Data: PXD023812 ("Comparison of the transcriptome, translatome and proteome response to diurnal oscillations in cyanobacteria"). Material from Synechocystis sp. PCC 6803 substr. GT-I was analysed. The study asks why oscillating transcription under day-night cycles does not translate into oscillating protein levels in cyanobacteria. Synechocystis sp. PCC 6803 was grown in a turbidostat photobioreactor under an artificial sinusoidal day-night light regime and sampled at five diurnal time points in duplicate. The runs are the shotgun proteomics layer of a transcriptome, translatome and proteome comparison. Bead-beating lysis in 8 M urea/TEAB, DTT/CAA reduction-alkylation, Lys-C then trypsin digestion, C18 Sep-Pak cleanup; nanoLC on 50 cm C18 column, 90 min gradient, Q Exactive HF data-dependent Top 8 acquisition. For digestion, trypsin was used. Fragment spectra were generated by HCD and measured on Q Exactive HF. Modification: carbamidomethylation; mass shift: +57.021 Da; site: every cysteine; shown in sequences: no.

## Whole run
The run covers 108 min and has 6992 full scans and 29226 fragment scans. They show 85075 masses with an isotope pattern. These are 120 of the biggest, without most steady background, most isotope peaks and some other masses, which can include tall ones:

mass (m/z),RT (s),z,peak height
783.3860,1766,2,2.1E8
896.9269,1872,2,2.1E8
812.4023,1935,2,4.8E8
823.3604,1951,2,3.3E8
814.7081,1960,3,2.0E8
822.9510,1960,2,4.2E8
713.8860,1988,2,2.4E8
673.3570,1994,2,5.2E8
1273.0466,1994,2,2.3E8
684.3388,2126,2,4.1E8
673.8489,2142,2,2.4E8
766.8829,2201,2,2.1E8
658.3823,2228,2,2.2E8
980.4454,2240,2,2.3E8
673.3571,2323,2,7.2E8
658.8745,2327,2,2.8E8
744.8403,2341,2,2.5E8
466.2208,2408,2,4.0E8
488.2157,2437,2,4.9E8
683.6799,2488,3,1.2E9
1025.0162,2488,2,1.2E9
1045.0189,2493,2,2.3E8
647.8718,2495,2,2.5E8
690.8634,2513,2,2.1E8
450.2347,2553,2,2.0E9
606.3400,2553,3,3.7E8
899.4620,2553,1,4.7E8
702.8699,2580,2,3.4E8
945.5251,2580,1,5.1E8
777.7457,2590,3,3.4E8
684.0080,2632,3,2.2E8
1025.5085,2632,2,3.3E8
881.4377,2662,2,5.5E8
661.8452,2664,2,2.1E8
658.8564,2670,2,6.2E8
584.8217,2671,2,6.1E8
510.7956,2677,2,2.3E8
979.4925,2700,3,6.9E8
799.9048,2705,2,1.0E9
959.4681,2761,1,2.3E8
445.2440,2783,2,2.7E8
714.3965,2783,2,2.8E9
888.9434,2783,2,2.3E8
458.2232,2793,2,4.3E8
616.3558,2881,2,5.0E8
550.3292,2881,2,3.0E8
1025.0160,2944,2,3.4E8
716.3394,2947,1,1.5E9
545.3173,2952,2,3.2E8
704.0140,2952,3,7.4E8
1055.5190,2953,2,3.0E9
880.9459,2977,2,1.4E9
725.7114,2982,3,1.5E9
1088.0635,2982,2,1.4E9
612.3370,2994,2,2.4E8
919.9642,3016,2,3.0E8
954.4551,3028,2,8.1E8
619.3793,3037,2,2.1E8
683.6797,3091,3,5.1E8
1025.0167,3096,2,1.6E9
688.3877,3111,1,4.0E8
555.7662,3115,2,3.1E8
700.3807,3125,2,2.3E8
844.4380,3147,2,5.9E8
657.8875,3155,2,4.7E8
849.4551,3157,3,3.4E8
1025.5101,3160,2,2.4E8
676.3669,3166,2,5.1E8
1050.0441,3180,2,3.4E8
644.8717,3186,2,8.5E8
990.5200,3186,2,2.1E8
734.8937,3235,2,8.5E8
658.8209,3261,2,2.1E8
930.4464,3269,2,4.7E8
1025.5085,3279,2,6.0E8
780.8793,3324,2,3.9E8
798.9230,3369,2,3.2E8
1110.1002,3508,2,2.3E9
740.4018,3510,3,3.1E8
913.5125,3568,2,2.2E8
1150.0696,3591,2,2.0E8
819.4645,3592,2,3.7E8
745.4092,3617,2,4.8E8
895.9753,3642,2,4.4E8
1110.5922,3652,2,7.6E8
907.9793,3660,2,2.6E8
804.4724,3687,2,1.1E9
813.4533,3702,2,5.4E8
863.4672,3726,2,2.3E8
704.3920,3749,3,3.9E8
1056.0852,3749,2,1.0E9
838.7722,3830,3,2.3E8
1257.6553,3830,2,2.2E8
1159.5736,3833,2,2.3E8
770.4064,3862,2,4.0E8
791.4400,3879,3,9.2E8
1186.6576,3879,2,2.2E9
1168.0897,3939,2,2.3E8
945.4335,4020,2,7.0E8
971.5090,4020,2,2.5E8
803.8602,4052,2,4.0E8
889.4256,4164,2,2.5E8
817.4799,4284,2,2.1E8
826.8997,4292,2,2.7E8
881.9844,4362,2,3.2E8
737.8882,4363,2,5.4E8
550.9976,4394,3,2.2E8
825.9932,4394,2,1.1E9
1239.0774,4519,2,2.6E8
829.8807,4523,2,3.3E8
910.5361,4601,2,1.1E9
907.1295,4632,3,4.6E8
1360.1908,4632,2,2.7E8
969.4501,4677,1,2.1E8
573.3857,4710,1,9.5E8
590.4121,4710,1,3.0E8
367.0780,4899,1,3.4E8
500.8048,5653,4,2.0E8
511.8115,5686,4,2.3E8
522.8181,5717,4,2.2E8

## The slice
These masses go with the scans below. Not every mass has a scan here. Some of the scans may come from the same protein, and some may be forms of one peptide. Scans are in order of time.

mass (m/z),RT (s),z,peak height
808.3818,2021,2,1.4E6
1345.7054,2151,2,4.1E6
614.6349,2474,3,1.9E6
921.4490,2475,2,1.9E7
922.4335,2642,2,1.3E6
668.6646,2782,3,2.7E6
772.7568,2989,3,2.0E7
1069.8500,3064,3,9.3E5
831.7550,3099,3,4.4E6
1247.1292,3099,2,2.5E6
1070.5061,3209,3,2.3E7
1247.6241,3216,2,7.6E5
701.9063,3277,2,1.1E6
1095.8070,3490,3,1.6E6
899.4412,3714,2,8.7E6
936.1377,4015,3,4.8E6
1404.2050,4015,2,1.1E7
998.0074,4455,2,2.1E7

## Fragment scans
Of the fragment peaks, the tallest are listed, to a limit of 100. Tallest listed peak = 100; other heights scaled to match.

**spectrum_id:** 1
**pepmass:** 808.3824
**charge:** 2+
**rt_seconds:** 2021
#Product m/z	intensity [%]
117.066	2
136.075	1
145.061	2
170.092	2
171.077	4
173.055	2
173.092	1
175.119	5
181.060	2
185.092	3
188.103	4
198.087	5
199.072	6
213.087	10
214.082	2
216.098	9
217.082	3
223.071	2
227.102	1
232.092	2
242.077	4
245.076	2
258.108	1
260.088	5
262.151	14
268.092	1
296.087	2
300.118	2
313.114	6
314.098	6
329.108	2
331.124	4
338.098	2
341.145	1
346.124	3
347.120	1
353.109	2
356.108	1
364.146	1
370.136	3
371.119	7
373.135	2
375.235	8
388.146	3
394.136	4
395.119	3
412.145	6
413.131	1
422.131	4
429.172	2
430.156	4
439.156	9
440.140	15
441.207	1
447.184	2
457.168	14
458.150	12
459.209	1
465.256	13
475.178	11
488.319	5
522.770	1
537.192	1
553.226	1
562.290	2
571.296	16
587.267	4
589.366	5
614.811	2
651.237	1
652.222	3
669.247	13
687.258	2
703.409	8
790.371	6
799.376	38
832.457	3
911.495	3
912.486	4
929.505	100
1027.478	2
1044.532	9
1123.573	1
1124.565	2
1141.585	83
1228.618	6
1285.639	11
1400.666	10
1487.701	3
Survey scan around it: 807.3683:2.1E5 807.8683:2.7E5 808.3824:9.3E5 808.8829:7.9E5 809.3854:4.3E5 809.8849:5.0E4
Putative peptide: QSDGSPDPENTLISR
Reliability: secure
Ions assigned: 117.07 internal GS-CO; 145.06 internal GS; 173.06 internal DG; 175.12 y1; 185.09 internal SP; 188.10 a2; 198.09 b2-H2O; 199.07 b2-NH3; 213.09 internal PD; 216.10 b2; 227.10 internal PE; 242.08 internal SDG-H2O; 260.09 internal SDG; 262.15 y2; 300.12 internal SPD; 313.11 b3-H2O; 314.10 b3-NH3; 331.12 b3; 341.15 internal PEN; 347.12 internal SDGS; 370.14 b4-H2O; 371.12 b4-NH3; 375.24 y3; 388.15 b4; 447.18 a5; 457.17 b5-H2O; 458.15 b5-NH3; 465.26 y8++; 475.18 b5; 488.32 y4; 522.77 y9++; 553.23 internal PDPEN; 562.29 y10-H2O++; 571.30 y10++; 589.37 y5; 614.81 y11++; 669.25 b7-H2O; 687.26 b7; 703.41 y6; 799.38 prec-H2O++; 832.46 y7; 911.50 y8-H2O; 912.49 y8-NH3; 929.51 y8; 1044.53 y9; 1123.57 y10-H2O; 1124.57 y10-NH3; 1141.59 y10; 1228.62 y11; 1285.64 y12; 1400.67 y13; 1487.70 y14

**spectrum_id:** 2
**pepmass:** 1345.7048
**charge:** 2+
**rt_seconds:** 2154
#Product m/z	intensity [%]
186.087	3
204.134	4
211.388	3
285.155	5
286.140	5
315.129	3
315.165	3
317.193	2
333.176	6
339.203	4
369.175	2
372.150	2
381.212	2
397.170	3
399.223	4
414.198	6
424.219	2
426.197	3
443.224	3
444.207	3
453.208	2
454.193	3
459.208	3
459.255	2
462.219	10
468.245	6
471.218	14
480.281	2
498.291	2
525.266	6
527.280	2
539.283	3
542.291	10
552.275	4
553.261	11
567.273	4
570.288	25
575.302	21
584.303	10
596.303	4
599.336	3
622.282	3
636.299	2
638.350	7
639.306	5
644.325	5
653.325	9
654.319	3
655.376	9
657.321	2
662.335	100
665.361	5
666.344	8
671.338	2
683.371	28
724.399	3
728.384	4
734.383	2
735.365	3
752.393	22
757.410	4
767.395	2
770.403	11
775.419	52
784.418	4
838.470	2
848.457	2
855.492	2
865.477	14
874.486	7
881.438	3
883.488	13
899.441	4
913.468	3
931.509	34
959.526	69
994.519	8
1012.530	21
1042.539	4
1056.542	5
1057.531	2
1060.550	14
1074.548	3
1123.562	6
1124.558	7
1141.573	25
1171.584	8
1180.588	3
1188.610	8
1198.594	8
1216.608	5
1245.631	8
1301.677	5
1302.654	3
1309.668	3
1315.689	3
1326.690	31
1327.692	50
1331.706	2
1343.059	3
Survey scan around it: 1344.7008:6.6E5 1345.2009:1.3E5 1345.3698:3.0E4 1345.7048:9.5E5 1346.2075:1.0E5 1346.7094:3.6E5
Putative peptide: unassigned

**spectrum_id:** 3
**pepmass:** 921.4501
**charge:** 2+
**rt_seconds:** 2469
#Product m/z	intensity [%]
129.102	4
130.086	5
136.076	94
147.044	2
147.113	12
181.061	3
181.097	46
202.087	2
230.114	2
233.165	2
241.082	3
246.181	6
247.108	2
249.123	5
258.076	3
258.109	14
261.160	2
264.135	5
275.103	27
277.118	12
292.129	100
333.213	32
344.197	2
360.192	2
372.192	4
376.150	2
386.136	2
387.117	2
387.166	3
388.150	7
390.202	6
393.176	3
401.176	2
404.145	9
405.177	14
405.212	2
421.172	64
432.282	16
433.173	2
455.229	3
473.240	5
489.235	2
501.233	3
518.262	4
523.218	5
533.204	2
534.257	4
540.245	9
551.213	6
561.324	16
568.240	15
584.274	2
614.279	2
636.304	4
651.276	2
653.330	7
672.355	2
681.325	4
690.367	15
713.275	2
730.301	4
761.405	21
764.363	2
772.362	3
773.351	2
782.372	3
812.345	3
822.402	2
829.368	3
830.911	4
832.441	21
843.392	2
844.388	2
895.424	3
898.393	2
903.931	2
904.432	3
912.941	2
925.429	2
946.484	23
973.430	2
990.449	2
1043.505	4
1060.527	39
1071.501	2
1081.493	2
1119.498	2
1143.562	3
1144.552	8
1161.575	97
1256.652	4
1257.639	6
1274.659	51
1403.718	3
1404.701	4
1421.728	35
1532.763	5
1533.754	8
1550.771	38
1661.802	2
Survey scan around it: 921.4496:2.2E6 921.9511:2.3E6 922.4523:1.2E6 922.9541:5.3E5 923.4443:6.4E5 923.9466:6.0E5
Putative peptide: YQEFLTNNAAEEVSVK
Reliability: secure
Ions assigned: 129.10 y1-H2O; 130.09 y1-NH3; 136.08 imm(Y); 147.11 y1; 230.11 internal QE-CO; 233.17 internal FL-CO; 246.18 y2; 249.12 internal EF-CO; 258.11 internal QE; 261.16 internal FL; 264.14 a2; 275.10 b2-NH3; 277.12 internal EF; 292.13 b2; 333.21 y3; 372.19 internal EFL-H2O; 387.17 internal QEF-H2O; 390.20 internal EFL; 393.18 a3; 401.18 internal TNNA; 404.15 b3-NH3; 405.18 internal QEF; 421.17 b3; 432.28 y4; 518.26 internal QEFL; 540.25 a4; 551.21 b4-NH3; 561.32 y5; 568.24 b4; 653.33 a5; 672.36 y6-H2O; 681.33 b5; 690.37 y6; 761.41 y7; 764.36 b6-H2O; 782.37 b6; 830.91 y15-H2O++; 832.44 y8; 912.94 prec-NH3++; 946.48 y9; 1043.51 y10-NH3; 1060.53 y10; 1081.49 b9; 1143.56 y11-H2O; 1144.55 y11-NH3; 1161.58 y11; 1256.65 y12-H2O; 1257.64 y12-NH3; 1274.66 y12; 1403.72 y13-H2O; 1404.70 y13-NH3; 1421.73 y13; 1532.76 y14-H2O; 1533.75 y14-NH3; 1550.77 y14; 1661.80 y15-NH3

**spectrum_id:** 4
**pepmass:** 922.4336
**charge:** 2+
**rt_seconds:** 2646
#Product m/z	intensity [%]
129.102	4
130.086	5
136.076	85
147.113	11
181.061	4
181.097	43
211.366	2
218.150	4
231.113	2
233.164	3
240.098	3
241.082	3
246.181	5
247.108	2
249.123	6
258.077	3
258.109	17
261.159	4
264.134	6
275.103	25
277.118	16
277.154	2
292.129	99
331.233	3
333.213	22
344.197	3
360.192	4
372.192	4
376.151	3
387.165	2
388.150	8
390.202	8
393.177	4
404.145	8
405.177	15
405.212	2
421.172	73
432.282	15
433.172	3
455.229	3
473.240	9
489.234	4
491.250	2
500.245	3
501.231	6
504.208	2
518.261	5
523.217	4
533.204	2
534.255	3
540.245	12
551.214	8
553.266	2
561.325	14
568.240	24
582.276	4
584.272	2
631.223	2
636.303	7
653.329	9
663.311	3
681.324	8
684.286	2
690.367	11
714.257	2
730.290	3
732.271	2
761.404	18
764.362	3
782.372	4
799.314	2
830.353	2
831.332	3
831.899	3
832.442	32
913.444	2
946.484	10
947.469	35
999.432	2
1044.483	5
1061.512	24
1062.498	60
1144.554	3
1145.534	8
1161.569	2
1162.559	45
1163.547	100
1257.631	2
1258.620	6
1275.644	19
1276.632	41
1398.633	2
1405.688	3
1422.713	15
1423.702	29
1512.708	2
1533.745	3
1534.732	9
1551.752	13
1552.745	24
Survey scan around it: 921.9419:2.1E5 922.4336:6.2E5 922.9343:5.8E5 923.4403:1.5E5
Against scan 3, the neutral mass is about 1.97 Da heavier. The peaks in common include that scan's y1, y2, y3, y4, y5, y6, y7 and y8. Shifted by that mass: scan 3's y10 to 1062.50, y11 to 1163.55, y12 to 1276.63, y13 to 1423.70, y14 to 1552.75.
Putative peptide: YQEFLTN[Deamidated]N[Deamidated]AAEEVSVK
Reliability: favoured
Close rivals: YQEFLTNN[Deamidated]AAEEVSVK with an M+1 precursor (outside chance)
Ions assigned (first sequence): 129.10 y1-H2O; 130.09 y1-NH3; 136.08 imm(Y); 147.11 y1; 233.16 internal FL-CO; 240.10 internal QE-H2O; 246.18 y2; 249.12 internal EF-CO; 258.11 internal QE; 261.16 internal FL; 264.13 a2; 275.10 b2-NH3; 277.12 internal EF; 292.13 b2; 333.21 y3; 372.19 internal EFL-H2O; 387.17 internal QEF-H2O; 390.20 internal EFL; 393.18 a3; 404.15 b3-NH3; 405.18 internal QEF; 421.17 b3; 432.28 y4; 491.25 internal EFLT; 518.26 internal QEFL; 540.25 a4; 551.21 b4-NH3; 561.33 y5; 568.24 b4; 582.28 y11++; 653.33 a5; 663.31 b5-H2O; 681.32 b5; 690.37 y6; 761.40 y7; 764.36 b6-H2O; 782.37 b6; 831.90 y15-H2O++; 832.44 y8; 947.47 y9; 1044.48 y10-H2O; 1062.50 y10; 1145.53 y11-H2O; 1163.55 y11; 1258.62 y12-H2O; 1276.63 y12; 1405.69 y13-H2O; 1423.70 y13; 1534.73 y14-H2O; 1552.75 y14

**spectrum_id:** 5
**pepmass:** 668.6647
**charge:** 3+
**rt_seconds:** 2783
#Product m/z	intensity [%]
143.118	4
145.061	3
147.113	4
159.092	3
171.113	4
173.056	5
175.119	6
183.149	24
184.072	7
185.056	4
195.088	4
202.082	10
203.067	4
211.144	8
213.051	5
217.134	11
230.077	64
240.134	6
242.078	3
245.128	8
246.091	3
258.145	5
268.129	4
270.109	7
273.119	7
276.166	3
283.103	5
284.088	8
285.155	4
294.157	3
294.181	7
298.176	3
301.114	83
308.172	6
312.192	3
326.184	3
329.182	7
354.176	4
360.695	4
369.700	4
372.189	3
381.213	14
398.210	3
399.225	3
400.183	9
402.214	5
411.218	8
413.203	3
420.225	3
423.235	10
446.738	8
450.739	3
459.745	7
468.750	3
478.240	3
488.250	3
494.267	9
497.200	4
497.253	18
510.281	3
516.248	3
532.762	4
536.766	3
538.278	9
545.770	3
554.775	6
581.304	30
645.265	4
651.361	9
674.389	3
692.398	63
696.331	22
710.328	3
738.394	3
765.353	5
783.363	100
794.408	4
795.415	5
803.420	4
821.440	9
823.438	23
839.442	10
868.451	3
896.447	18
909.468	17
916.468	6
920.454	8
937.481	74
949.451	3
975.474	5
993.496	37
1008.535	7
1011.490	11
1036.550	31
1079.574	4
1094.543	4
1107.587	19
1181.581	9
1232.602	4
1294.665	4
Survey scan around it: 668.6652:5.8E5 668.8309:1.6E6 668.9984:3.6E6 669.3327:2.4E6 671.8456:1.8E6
Putative peptide: GDPFVGHLSTPISDSAFTR
Reliability: secure
Ions assigned: 145.06 a2; 173.06 b2; 175.12 y1; 270.11 b3; 276.17 y2; 294.16 internal VGH; 294.18 internal TPI-H2O; 298.18 internal PIS; 308.17 internal GHL; 312.19 internal TPI; 399.23 internal LSTP; 413.20 internal PISD; 423.24 y3; 488.25 y9-H2O++; 497.25 y9++; 516.25 b5; 538.28 internal PFVGH; 545.77 b11-H2O++; 554.78 b11++; 581.30 y5; 651.36 internal PFVGHL; 696.33 y6; 710.33 b7; 765.35 y7-H2O; 783.36 y7; 794.41 y15++; 896.45 y8; 916.47 y17++; 993.50 y9; 1011.49 b10; 1094.54 y10; 1181.58 y11; 1294.67 y12

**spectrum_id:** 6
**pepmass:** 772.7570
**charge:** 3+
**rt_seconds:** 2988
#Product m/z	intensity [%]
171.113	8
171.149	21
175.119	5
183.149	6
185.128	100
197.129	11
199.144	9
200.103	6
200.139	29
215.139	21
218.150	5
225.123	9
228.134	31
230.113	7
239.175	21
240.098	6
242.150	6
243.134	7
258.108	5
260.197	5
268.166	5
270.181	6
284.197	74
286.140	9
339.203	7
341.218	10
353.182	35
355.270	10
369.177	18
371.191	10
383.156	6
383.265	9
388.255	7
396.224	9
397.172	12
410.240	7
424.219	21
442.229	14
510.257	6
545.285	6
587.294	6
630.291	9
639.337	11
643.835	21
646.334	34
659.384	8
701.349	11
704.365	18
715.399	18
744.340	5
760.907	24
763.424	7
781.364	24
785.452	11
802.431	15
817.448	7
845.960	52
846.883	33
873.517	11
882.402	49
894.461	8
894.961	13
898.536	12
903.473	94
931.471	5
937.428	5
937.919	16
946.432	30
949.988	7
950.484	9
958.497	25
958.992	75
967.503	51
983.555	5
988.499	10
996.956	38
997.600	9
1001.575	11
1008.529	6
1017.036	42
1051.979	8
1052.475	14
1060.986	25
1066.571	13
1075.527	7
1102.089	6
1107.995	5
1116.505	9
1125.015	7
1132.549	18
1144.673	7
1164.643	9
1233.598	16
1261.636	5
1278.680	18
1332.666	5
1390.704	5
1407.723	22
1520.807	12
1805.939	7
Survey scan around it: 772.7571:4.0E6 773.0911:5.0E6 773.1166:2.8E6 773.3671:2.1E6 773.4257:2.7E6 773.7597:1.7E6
Putative peptide: IAVVQN[Deamidated]GIIENYQTLRDQLK
Reliability: secure
Ions assigned: 171.11 internal AV; 171.15 internal VV-CO; 185.13 b2; 197.13 internal TL-H2O; 199.14 internal VV; 200.14 internal VQ-CO; 215.14 internal TL; 225.12 internal IE-H2O; 228.13 internal VQ; 230.11 internal QT; 242.15 internal QL; 243.13 internal IE; 260.20 y2; 270.18 internal AVV; 284.20 b3; 286.14 internal N[Deamidated]GI; 355.27 a4; 383.27 b4; 388.26 y3; 442.23 internal VVQN[Deamidated]; 659.38 y5; 704.37 y11++; 760.91 y12++; 817.45 y13++; 845.96 y14++; 873.52 y7; 894.46 y15-H2O++; 894.96 y15-NH3++; 903.47 y15++; 958.50 y16-H2O++; 958.99 y16-NH3++; 967.50 y16++; 983.56 y8-H2O; 1001.58 y8; 1008.53 y17-NH3++; 1017.04 y17++; 1066.57 y18++; 1102.09 y19++; 1164.64 y9; 1278.68 y10; 1390.70 y11-NH3; 1407.72 y11; 1520.81 y12; 1805.94 y15

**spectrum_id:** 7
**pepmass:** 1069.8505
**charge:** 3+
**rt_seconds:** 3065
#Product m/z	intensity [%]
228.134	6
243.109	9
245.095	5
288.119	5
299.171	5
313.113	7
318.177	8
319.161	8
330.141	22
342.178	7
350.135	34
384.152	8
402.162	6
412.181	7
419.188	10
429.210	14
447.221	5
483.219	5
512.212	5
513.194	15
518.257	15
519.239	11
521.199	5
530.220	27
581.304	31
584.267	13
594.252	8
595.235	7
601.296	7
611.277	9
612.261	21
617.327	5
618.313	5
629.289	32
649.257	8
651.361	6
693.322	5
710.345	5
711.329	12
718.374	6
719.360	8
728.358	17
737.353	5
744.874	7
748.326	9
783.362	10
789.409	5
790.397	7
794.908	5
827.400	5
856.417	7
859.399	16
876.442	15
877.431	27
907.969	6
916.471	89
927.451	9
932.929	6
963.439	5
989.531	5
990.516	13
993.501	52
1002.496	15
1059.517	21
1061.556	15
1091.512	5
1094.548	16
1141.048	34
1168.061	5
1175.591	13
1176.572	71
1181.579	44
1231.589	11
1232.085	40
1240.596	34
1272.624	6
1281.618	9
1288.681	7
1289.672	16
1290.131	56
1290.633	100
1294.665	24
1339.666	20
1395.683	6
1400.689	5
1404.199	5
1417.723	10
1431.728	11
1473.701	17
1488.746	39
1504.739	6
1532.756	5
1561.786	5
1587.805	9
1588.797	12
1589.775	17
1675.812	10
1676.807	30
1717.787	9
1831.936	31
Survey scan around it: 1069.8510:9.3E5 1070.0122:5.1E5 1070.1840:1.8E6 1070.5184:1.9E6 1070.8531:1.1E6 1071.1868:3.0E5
Compared with scan 5, the neutral mass is about 1203.56 Da heavier. Recurring here: scan 5's y5, y7, y9, y10, y11, y12 and y17++.
Putative peptide: AESNQVVQAYNGDPFVGHLSTPISDSAFTR
Reliability: secure
Ions assigned: 228.13 internal QV; 243.11 internal NQ; 288.12 b3; 299.17 internal VQA; 330.14 internal SNQ; 342.18 internal NQV; 384.15 b4-H2O; 402.16 b4; 429.21 internal SNQV; 512.21 b5-H2O; 513.19 b5-NH3; 530.22 b5; 581.30 y5; 601.30 a6; 611.28 b6-H2O; 612.26 b6-NH3; 629.29 b6; 651.36 internal PFVGHL; 710.35 b7-H2O; 711.33 b7-NH3; 728.36 b7; 744.87 y14++; 783.36 y7; 856.42 b8; 916.47 y17++; 927.45 b9; 993.50 y9; 1002.50 y19++; 1059.52 y20++; 1094.55 y10; 1141.05 y21++; 1168.06 y22-NH3++; 1176.57 y22++; 1181.58 y11; 1231.59 y23-H2O++; 1232.09 y23-NH3++; 1240.60 y23++; 1281.62 y24-NH3++; 1290.13 y24++; 1290.63 y24++ isotope; 1294.67 y12; 1339.67 y25++; 1431.73 y13; 1488.75 y14; 1587.81 y15; 1588.80 y15 isotope; 1831.94 y17

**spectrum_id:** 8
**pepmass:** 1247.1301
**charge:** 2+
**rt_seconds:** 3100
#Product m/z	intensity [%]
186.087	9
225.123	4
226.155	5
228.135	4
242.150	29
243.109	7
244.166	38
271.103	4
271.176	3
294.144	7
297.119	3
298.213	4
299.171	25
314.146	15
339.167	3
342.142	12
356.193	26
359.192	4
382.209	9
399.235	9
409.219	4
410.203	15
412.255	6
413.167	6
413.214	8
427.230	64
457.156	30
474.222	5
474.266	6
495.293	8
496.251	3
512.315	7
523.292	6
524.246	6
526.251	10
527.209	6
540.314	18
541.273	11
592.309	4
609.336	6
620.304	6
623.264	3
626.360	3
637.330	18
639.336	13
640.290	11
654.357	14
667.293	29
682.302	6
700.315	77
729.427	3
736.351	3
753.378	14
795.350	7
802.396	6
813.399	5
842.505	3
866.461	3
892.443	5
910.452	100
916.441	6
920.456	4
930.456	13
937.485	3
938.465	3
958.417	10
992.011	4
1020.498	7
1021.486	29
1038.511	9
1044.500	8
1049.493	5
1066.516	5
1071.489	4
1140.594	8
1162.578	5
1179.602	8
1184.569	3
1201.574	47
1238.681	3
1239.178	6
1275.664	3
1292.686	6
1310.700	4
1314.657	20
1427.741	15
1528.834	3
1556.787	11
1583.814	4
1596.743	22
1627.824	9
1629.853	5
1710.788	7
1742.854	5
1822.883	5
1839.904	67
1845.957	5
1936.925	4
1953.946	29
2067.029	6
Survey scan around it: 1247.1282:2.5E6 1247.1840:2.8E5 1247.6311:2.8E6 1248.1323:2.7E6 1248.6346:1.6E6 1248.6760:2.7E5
Putative peptide: IQNAINPDAELIYQPLPEDDPK
Reliability: secure
Ions assigned: 186.09 internal NA; 225.12 b2-NH3; 226.16 y2-H2O; 228.14 internal IN; 242.15 b2; 243.11 internal QN; 244.17 y2; 299.17 internal NAI; 314.15 internal QNA; 339.17 b3-NH3; 356.19 b3; 359.19 y3; 399.24 a4; 409.22 b4-H2O; 410.20 b4-NH3; 413.17 internal PDAE; 413.21 internal NAIN; 427.23 b4; 457.16 internal PEDD; 474.22 y4; 512.32 a5; 523.29 b5-NH3; 526.25 internal PDAEL; 540.31 b5; 626.36 a6; 637.33 b6-NH3; 639.34 internal PDAELI; 654.36 b6; 667.29 internal PLPEDD; 682.30 y6-H2O; 700.32 y6; 813.40 y7; 892.44 y8-H2O; 910.45 y8; 920.46 y16++; 1020.50 y9-H2O; 1021.49 y9-NH3; 1038.51 y9; 1049.49 b10-NH3; 1066.52 b10; 1162.58 b11-NH3; 1179.60 b11; 1201.57 y10; 1275.66 b12-NH3; 1292.69 b12; 1314.66 y11; 1427.74 y12; 1556.79 y13; 1583.81 b14; 1627.82 y14; 1742.85 y15; 1822.88 y16-NH3; 1839.90 y16; 1936.93 y17-NH3; 1953.95 y17; 2067.03 y18

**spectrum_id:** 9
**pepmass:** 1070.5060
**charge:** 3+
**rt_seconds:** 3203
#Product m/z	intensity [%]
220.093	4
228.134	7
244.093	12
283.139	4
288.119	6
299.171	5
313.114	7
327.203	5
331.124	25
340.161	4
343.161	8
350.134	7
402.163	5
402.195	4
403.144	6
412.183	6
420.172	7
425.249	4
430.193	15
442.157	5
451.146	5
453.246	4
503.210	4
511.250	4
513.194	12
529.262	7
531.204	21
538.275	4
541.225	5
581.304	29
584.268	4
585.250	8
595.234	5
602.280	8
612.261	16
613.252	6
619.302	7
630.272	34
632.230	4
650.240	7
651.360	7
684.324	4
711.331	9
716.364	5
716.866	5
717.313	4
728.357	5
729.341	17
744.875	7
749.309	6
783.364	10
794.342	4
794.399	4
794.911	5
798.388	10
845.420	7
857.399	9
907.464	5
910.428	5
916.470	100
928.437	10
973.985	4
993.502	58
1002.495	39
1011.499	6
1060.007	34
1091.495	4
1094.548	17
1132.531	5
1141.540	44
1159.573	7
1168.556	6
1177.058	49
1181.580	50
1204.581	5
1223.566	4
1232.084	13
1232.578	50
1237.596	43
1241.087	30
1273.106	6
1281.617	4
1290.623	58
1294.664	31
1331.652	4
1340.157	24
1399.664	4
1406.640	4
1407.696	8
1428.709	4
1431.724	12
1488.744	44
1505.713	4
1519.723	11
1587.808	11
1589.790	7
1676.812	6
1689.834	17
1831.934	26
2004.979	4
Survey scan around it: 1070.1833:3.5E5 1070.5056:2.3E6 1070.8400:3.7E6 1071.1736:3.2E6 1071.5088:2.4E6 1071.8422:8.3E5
Compared with scan 7, this peptide measures about 1.97 Da heavier. Recurring here: scan 7's y12, y13, y14, y14++, y15, y17, y17++ and y19++.
Putative peptide: AESN[Deamidated]QVVQAYN[Deamidated]GDPFVGHLSTPISDSAFTR
Reliability: favoured
Close rivals: AESNQ[Deamidated]VVQAYN[Deamidated]GDPFVGHLSTPISDSAFTR (outside chance)
Ions assigned (first sequence): 228.13 internal QV; 244.09 internal N[Deamidated]Q; 288.12 b3; 299.17 internal VQA; 313.11 internal SN[Deamidated]Q-H2O; 327.20 internal QVV; 331.12 internal SN[Deamidated]Q; 343.16 internal N[Deamidated]QV; 350.13 internal AYN[Deamidated]; 403.14 b4; 430.19 internal SN[Deamidated]QV; 451.15 internal YN[Deamidated]GD; 503.21 a5; 513.19 b5-H2O; 531.20 b5; 538.28 internal PFVGH; 581.30 y5; 602.28 a6; 612.26 b6-H2O; 613.25 b6-NH3; 630.27 b6; 651.36 internal PFVGHL; 711.33 b7-H2O; 716.36 y13++; 716.87 y13++ isotope; 729.34 b7; 744.88 y14++; 783.36 y7; 857.40 b8; 907.46 y17-H2O++; 910.43 b9-H2O; 916.47 y17++; 928.44 b9; 973.99 y18++; 993.50 y9; 1002.50 y19++; 1060.01 y20++; 1091.50 b10; 1094.55 y10; 1132.53 y21-H2O++; 1141.54 y21++; 1177.06 y22++; 1181.58 y11; 1232.08 y23-H2O++; 1232.58 y23-NH3++; 1241.09 y23++; 1281.62 y24-H2O++; 1290.62 y24++; 1294.66 y12; 1331.65 y25-NH3++; 1340.16 y25++; 1431.72 y13; 1488.74 y14; 1587.81 y15; 1831.93 y17

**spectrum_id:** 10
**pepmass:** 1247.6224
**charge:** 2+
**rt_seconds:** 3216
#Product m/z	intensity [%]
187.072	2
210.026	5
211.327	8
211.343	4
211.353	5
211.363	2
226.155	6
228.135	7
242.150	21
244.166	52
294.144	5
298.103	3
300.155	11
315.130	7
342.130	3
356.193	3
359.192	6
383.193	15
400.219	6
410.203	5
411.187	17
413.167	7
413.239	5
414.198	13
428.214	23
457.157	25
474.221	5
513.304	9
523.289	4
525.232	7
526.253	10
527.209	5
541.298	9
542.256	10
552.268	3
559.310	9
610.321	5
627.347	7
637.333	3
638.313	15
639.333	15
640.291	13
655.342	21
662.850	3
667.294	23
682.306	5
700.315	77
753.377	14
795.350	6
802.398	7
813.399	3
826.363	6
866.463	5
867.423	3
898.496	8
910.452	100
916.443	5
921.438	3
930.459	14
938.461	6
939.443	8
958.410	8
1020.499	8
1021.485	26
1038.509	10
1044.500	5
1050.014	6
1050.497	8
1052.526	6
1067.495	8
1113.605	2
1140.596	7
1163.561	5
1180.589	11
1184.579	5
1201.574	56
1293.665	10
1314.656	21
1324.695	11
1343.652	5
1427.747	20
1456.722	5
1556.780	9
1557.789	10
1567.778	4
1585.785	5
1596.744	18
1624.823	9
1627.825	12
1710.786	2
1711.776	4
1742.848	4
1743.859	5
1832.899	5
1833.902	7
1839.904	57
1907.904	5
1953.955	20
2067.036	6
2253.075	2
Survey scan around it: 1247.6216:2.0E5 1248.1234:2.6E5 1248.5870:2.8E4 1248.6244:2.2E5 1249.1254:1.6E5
Compared with scan 8, the neutral mass is about 0.98 Da heavier. The peaks in common include that scan's y11, y12, y13, y14, y15, y16, y17 and y18. Moved by the same mass: that scan's b4 to 428.21, b5 to 541.30, b6 to 655.34, b10 to 1067.50, b11 to 1180.59.
Putative peptide: IQN[Deamidated]AINPDAELIYQPLPEDDPK
Reliability: uncertain
Ions assigned: 187.07 internal N[Deamidated]A; 226.16 y2-H2O; 228.14 internal IN; 242.15 b2; 244.17 y2; 300.16 internal N[Deamidated]AI; 315.13 internal QN[Deamidated]A; 342.13 internal PED; 359.19 y3; 400.22 a4; 410.20 b4-H2O; 411.19 b4-NH3; 413.17 internal PDAE; 414.20 internal N[Deamidated]AIN; 428.21 b4; 457.16 internal PEDD; 474.22 y4; 513.30 a5; 523.29 b5-H2O; 526.25 internal PDAEL; 541.30 b5; 552.27 internal PLPED; 627.35 a6; 637.33 b6-H2O; 638.31 b6-NH3; 639.33 internal PDAELI; 655.34 b6; 667.29 internal PLPEDD; 682.31 y6-H2O; 700.32 y6; 813.40 y7; 867.42 b8; 910.45 y8; 921.44 b9-NH3; 938.46 b9; 1020.50 y9-H2O; 1021.49 y9-NH3; 1038.51 y9; 1067.50 b10; 1163.56 b11-NH3; 1180.59 b11; 1201.57 y10; 1293.67 b12; 1314.66 y11; 1427.75 y12; 1456.72 b13; 1556.78 y13; 1557.79 y13 isotope; 1567.78 b14-NH3; 1627.83 y14; 1742.85 y15; 1743.86 y15 isotope; 1839.90 y16; 1953.96 y17; 2067.04 y18; 2253.08 y20

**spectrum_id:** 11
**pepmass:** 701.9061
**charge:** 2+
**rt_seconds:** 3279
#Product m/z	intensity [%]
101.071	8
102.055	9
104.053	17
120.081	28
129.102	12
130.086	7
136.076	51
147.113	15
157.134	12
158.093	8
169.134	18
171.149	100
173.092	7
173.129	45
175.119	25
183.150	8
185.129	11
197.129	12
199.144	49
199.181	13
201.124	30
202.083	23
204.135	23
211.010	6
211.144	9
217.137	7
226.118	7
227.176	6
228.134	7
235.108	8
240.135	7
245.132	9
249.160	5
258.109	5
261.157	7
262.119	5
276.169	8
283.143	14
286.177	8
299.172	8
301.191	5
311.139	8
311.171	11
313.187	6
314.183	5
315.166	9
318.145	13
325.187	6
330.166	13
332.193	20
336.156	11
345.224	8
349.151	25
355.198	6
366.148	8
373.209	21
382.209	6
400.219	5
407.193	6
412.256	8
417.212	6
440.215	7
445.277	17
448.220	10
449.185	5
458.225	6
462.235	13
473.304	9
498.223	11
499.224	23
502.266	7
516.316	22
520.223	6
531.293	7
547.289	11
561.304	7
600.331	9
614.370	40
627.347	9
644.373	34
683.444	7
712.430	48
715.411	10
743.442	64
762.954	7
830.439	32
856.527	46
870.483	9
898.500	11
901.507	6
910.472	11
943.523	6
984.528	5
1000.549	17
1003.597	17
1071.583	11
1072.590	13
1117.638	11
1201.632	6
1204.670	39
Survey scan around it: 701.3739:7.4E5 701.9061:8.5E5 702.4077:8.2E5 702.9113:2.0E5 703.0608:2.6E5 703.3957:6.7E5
Putative peptide: VVSNFIVQALQGK
Reliability: secure
Ions assigned: 101.07 imm(Q); 120.08 imm(F); 129.10 y1-H2O; 130.09 y1-NH3; 147.11 y1; 171.15 a2; 199.14 b2; 204.14 y2; 286.18 b3; 299.17 internal VQA; 313.19 internal QAL; 314.18 y3-H2O; 315.17 y3-NH3; 332.19 y3; 349.15 internal SNF; 382.21 b4-H2O; 400.22 b4; 412.26 internal IVQA; 445.28 y4; 448.22 internal VSNF; 462.24 internal SNFI; 516.32 y5; 547.29 b5; 627.35 y6-NH3; 644.37 y6; 743.44 y7; 856.53 y8; 1003.60 y9; 1117.64 y10; 1204.67 y11

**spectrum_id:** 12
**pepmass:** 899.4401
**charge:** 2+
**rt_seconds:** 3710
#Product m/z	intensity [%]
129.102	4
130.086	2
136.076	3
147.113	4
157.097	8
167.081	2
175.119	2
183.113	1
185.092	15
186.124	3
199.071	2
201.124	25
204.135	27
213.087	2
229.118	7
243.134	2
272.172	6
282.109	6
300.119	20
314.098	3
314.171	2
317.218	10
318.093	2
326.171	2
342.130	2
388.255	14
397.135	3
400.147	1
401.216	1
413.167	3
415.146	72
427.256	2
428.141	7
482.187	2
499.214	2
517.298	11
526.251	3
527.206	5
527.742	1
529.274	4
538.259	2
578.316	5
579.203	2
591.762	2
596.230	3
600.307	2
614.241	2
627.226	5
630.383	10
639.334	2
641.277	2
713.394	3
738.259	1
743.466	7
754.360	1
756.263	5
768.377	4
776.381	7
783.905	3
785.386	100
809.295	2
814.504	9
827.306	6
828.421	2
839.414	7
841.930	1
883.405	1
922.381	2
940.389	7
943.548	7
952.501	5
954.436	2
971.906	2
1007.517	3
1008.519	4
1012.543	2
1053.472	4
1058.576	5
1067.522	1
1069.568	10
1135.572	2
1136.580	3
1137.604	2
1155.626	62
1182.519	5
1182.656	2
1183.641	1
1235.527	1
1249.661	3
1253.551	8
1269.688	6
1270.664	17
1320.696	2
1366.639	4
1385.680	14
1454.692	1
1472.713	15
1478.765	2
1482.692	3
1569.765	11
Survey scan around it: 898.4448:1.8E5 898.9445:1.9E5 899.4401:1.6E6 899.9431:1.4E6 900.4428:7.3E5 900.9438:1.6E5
Putative peptide: DLPSDDPDEALLEAIGK
Reliability: secure
Ions assigned: 129.10 y1-H2O; 130.09 y1-NH3; 147.11 y1; 157.10 internal PS-CO; 167.08 internal PS-H2O; 185.09 internal PS; 186.12 y2-H2O; 201.12 a2; 204.14 y2; 213.09 internal DP; 229.12 b2; 243.13 internal LE; 282.11 internal PSD-H2O; 300.12 internal PSD; 314.17 internal EAL; 317.22 y3; 318.09 internal SDD; 326.17 b3; 342.13 internal PDE; 388.26 y4; 413.17 internal PDEA; 415.15 internal PSDD; 427.26 internal EALL; 517.30 y5; 526.25 internal PDEAL; 578.32 y11++; 627.23 internal PSDDPD; 630.38 y6; 639.33 internal PDEALL; 743.47 y7; 776.38 y15-H2O++; 785.39 y15++; 814.50 y8; 841.93 y16++; 943.55 y9; 1058.58 y10; 1155.63 y11; 1270.66 y12; 1385.68 y13; 1454.69 y14-H2O; 1472.71 y14; 1569.77 y15

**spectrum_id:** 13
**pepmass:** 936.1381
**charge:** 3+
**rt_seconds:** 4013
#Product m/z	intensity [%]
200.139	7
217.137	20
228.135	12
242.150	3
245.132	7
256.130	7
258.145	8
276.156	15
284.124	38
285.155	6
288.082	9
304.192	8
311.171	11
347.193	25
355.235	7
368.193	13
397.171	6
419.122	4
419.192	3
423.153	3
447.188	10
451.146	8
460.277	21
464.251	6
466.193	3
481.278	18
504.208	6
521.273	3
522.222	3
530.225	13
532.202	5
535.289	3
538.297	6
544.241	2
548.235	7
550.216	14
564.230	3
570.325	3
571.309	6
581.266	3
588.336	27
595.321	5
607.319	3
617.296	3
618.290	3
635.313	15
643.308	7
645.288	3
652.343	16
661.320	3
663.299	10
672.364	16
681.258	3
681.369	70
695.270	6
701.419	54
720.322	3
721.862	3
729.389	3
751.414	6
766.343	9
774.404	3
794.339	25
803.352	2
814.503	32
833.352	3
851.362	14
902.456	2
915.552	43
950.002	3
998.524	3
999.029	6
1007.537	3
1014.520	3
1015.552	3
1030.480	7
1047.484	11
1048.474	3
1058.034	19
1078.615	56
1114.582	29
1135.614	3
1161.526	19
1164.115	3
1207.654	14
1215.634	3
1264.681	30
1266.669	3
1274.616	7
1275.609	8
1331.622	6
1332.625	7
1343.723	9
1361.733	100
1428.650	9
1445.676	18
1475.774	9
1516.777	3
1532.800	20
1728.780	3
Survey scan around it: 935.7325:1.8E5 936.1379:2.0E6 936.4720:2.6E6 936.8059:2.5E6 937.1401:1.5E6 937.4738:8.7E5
Putative peptide: LMN[Deamidated]GDYVGPVNLGNPGEYTILQLAEK
Reliability: probable
Ions assigned: 200.14 internal NL-CO; 217.14 a2; 228.14 internal NL; 242.15 internal LQ; 245.13 b2; 258.15 y2-H2O; 276.16 y2; 284.12 internal PGE; 285.16 internal NLG; 288.08 internal N[Deamidated]GD; 311.17 internal PVN; 347.19 y3; 355.24 internal ILQ; 368.19 internal GPVN; 419.12 internal MN[Deamidated]GD; 447.19 internal PGEY; 451.15 internal N[Deamidated]GDY; 460.28 y4; 481.28 internal PVNLG; 532.20 b5; 548.24 internal PGEYT; 570.33 y5-H2O; 571.31 y5-NH3; 588.34 y5; 595.32 y10-H2O++; 661.32 internal PGEYTI; 672.36 y12-H2O++; 681.37 y12++; 695.27 b6; 701.42 y6; 729.39 y13-H2O++; 766.34 a7; 794.34 b7; 814.50 y7; 833.35 b8-H2O; 851.36 b8; 915.55 y8; 998.52 y19-NH3++; 999.03 y19-NH3++ isotope; 1047.48 b10; 1078.62 y9; 1161.53 b11; 1207.65 y10; 1264.68 y11; 1274.62 b12; 1275.61 b12 isotope; 1331.62 b13; 1332.63 b13 isotope; 1343.72 y12-H2O; 1361.73 y12; 1428.65 b14-NH3; 1445.68 b14; 1475.77 y13; 1532.80 y14; 1728.78 b17

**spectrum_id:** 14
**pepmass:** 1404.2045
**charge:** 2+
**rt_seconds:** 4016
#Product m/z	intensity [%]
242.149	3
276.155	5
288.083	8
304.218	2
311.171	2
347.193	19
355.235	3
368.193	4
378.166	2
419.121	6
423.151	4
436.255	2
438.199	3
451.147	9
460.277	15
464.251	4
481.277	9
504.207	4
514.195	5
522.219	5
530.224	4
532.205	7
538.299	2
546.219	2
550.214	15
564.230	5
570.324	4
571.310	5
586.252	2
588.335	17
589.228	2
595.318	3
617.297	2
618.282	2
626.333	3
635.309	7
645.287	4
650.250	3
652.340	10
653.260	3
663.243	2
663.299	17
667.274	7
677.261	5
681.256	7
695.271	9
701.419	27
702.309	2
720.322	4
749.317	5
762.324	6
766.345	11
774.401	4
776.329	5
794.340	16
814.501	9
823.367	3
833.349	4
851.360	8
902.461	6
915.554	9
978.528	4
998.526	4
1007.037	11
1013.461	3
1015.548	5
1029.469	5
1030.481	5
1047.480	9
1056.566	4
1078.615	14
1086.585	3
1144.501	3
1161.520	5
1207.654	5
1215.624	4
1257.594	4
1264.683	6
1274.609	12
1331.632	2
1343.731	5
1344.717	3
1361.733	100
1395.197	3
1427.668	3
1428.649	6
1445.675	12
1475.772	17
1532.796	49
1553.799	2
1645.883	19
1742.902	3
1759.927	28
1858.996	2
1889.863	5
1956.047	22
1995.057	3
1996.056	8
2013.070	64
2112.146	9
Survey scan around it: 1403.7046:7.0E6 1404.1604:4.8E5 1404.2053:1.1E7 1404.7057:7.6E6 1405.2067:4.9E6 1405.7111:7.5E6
Putative peptide: LMN[Deamidated]GDYVGPVNLGNPGEYTILQLAEK with an M+1 precursor
Reliability: probable
Ions assigned: 242.15 internal LQ; 276.16 y2; 288.08 internal N[Deamidated]GD; 311.17 internal PVN; 347.19 y3; 355.24 internal ILQ; 368.19 internal GPVN; 378.17 internal DYV; 419.12 internal MN[Deamidated]GD; 451.15 internal N[Deamidated]GDY; 460.28 y4; 481.28 internal PVNLG; 514.20 b5-H2O; 532.21 b5; 570.32 y5-H2O; 571.31 y5-NH3; 588.34 y5; 595.32 internal PVNLGN; 667.27 a6; 677.26 b6-H2O; 695.27 b6; 701.42 y6; 766.35 a7; 776.33 b7-H2O; 794.34 b7; 814.50 y7; 823.37 a8; 833.35 b8-H2O; 851.36 b8; 915.55 y8; 978.53 y18++; 998.53 y19-NH3++; 1007.04 y19++; 1029.47 b10-H2O; 1030.48 b10-H2O isotope; 1047.48 b10; 1056.57 y20++; 1078.62 y9; 1144.50 b11-NH3; 1161.52 b11; 1207.65 y10; 1215.62 y23-NH3++; 1257.59 b12-NH3; 1264.68 y11; 1274.61 b12; 1331.63 b13; 1343.73 y12-H2O; 1344.72 y12-NH3; 1361.73 y12; 1395.20 prec-NH3++; 1427.67 b14-H2O; 1428.65 b14-NH3; 1445.68 b14; 1475.77 y13; 1532.80 y14; 1645.88 y15; 1742.90 y16-NH3; 1759.93 y16; 1859.00 y17; 1956.05 y18; 1995.06 y19-H2O; 1996.06 y19-NH3; 2013.07 y19; 2112.15 y20

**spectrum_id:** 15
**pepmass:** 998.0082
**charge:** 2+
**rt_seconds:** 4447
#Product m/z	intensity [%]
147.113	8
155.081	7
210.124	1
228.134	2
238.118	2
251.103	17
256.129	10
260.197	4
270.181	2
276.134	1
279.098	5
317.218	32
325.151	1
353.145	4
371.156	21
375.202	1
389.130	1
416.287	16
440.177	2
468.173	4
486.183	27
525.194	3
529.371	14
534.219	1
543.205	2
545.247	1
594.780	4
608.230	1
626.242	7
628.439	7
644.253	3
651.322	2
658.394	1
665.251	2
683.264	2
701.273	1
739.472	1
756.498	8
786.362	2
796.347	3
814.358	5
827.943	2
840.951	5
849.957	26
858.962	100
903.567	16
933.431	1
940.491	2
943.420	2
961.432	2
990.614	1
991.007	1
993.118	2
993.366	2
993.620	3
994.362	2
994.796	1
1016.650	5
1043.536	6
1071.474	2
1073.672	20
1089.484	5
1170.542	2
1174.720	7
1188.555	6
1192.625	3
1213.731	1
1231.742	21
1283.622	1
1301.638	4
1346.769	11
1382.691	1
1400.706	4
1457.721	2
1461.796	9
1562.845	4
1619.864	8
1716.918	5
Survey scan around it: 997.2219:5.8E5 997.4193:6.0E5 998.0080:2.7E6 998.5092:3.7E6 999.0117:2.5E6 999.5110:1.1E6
Putative peptide: no peptide assigned

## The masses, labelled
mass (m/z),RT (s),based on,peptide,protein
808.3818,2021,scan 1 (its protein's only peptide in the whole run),QSDGSPDPENTLISR,Sll1532 protein (P74351) (rests on one peptide)
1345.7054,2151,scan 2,not assigned,-
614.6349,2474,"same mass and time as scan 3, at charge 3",YQEFLTNNAAEEVSVK,rpsF
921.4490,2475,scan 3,YQEFLTNNAAEEVSVK,rpsF
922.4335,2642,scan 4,YQEFLTN[Deamidated]N[Deamidated]AAEEVSVK (uncertain),rpsF
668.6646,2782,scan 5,GDPFVGHLSTPISDSAFTR,psaL
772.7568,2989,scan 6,IAVVQN[Deamidated]GIIENYQTLRDQLK,glmS
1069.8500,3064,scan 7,AESNQVVQAYNGDPFVGHLSTPISDSAFTR,psaL
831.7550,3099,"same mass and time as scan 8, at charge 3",IQNAINPDAELIYQPLPEDDPK,rfbB
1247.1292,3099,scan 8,IQNAINPDAELIYQPLPEDDPK,rfbB
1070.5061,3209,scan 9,AESN[Deamidated]QVVQAYN[Deamidated]GDPFVGHLSTPISDSAFTR (site uncertain),psaL
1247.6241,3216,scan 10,IQN[Deamidated]AINPDAELIYQPLPEDDPK (uncertain),"rfbB, if the peptide is right"
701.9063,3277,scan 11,VVSNFIVQALQGK,rfbB
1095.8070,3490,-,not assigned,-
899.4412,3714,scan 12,DLPSDDPDEALLEAIGK,glmS
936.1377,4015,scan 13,LMN[Deamidated]GDYVGPVNLGNPGEYTILQLAEK,rfbB
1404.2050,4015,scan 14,LMN[Deamidated]GDYVGPVNLGNPGEYTILQLAEK with an M+1 precursor,rfbB
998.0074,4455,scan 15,not assigned,-

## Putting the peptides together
- Scans 5, 7 and 9: 2 peptides of Photosystem I reaction center subunit XI (psaL, P37277). These scans cover residues 2-31 of its 157 residues.
- Scans 6 and 12: 2 peptides of Glutamine--fructose-6-phosphate aminotransferase [isomerizing] (glmS, P72720). These scans cover residues 95-114 and 139-155 of its 631 residues.
- Scans 8, 11, 13 and 14: 3 peptides of UDP-glucuronate decarboxylase (rfbB, P74036). These scans cover residues 204-216 and 243-290 of its 328 residues. Scan 10 may belong here too.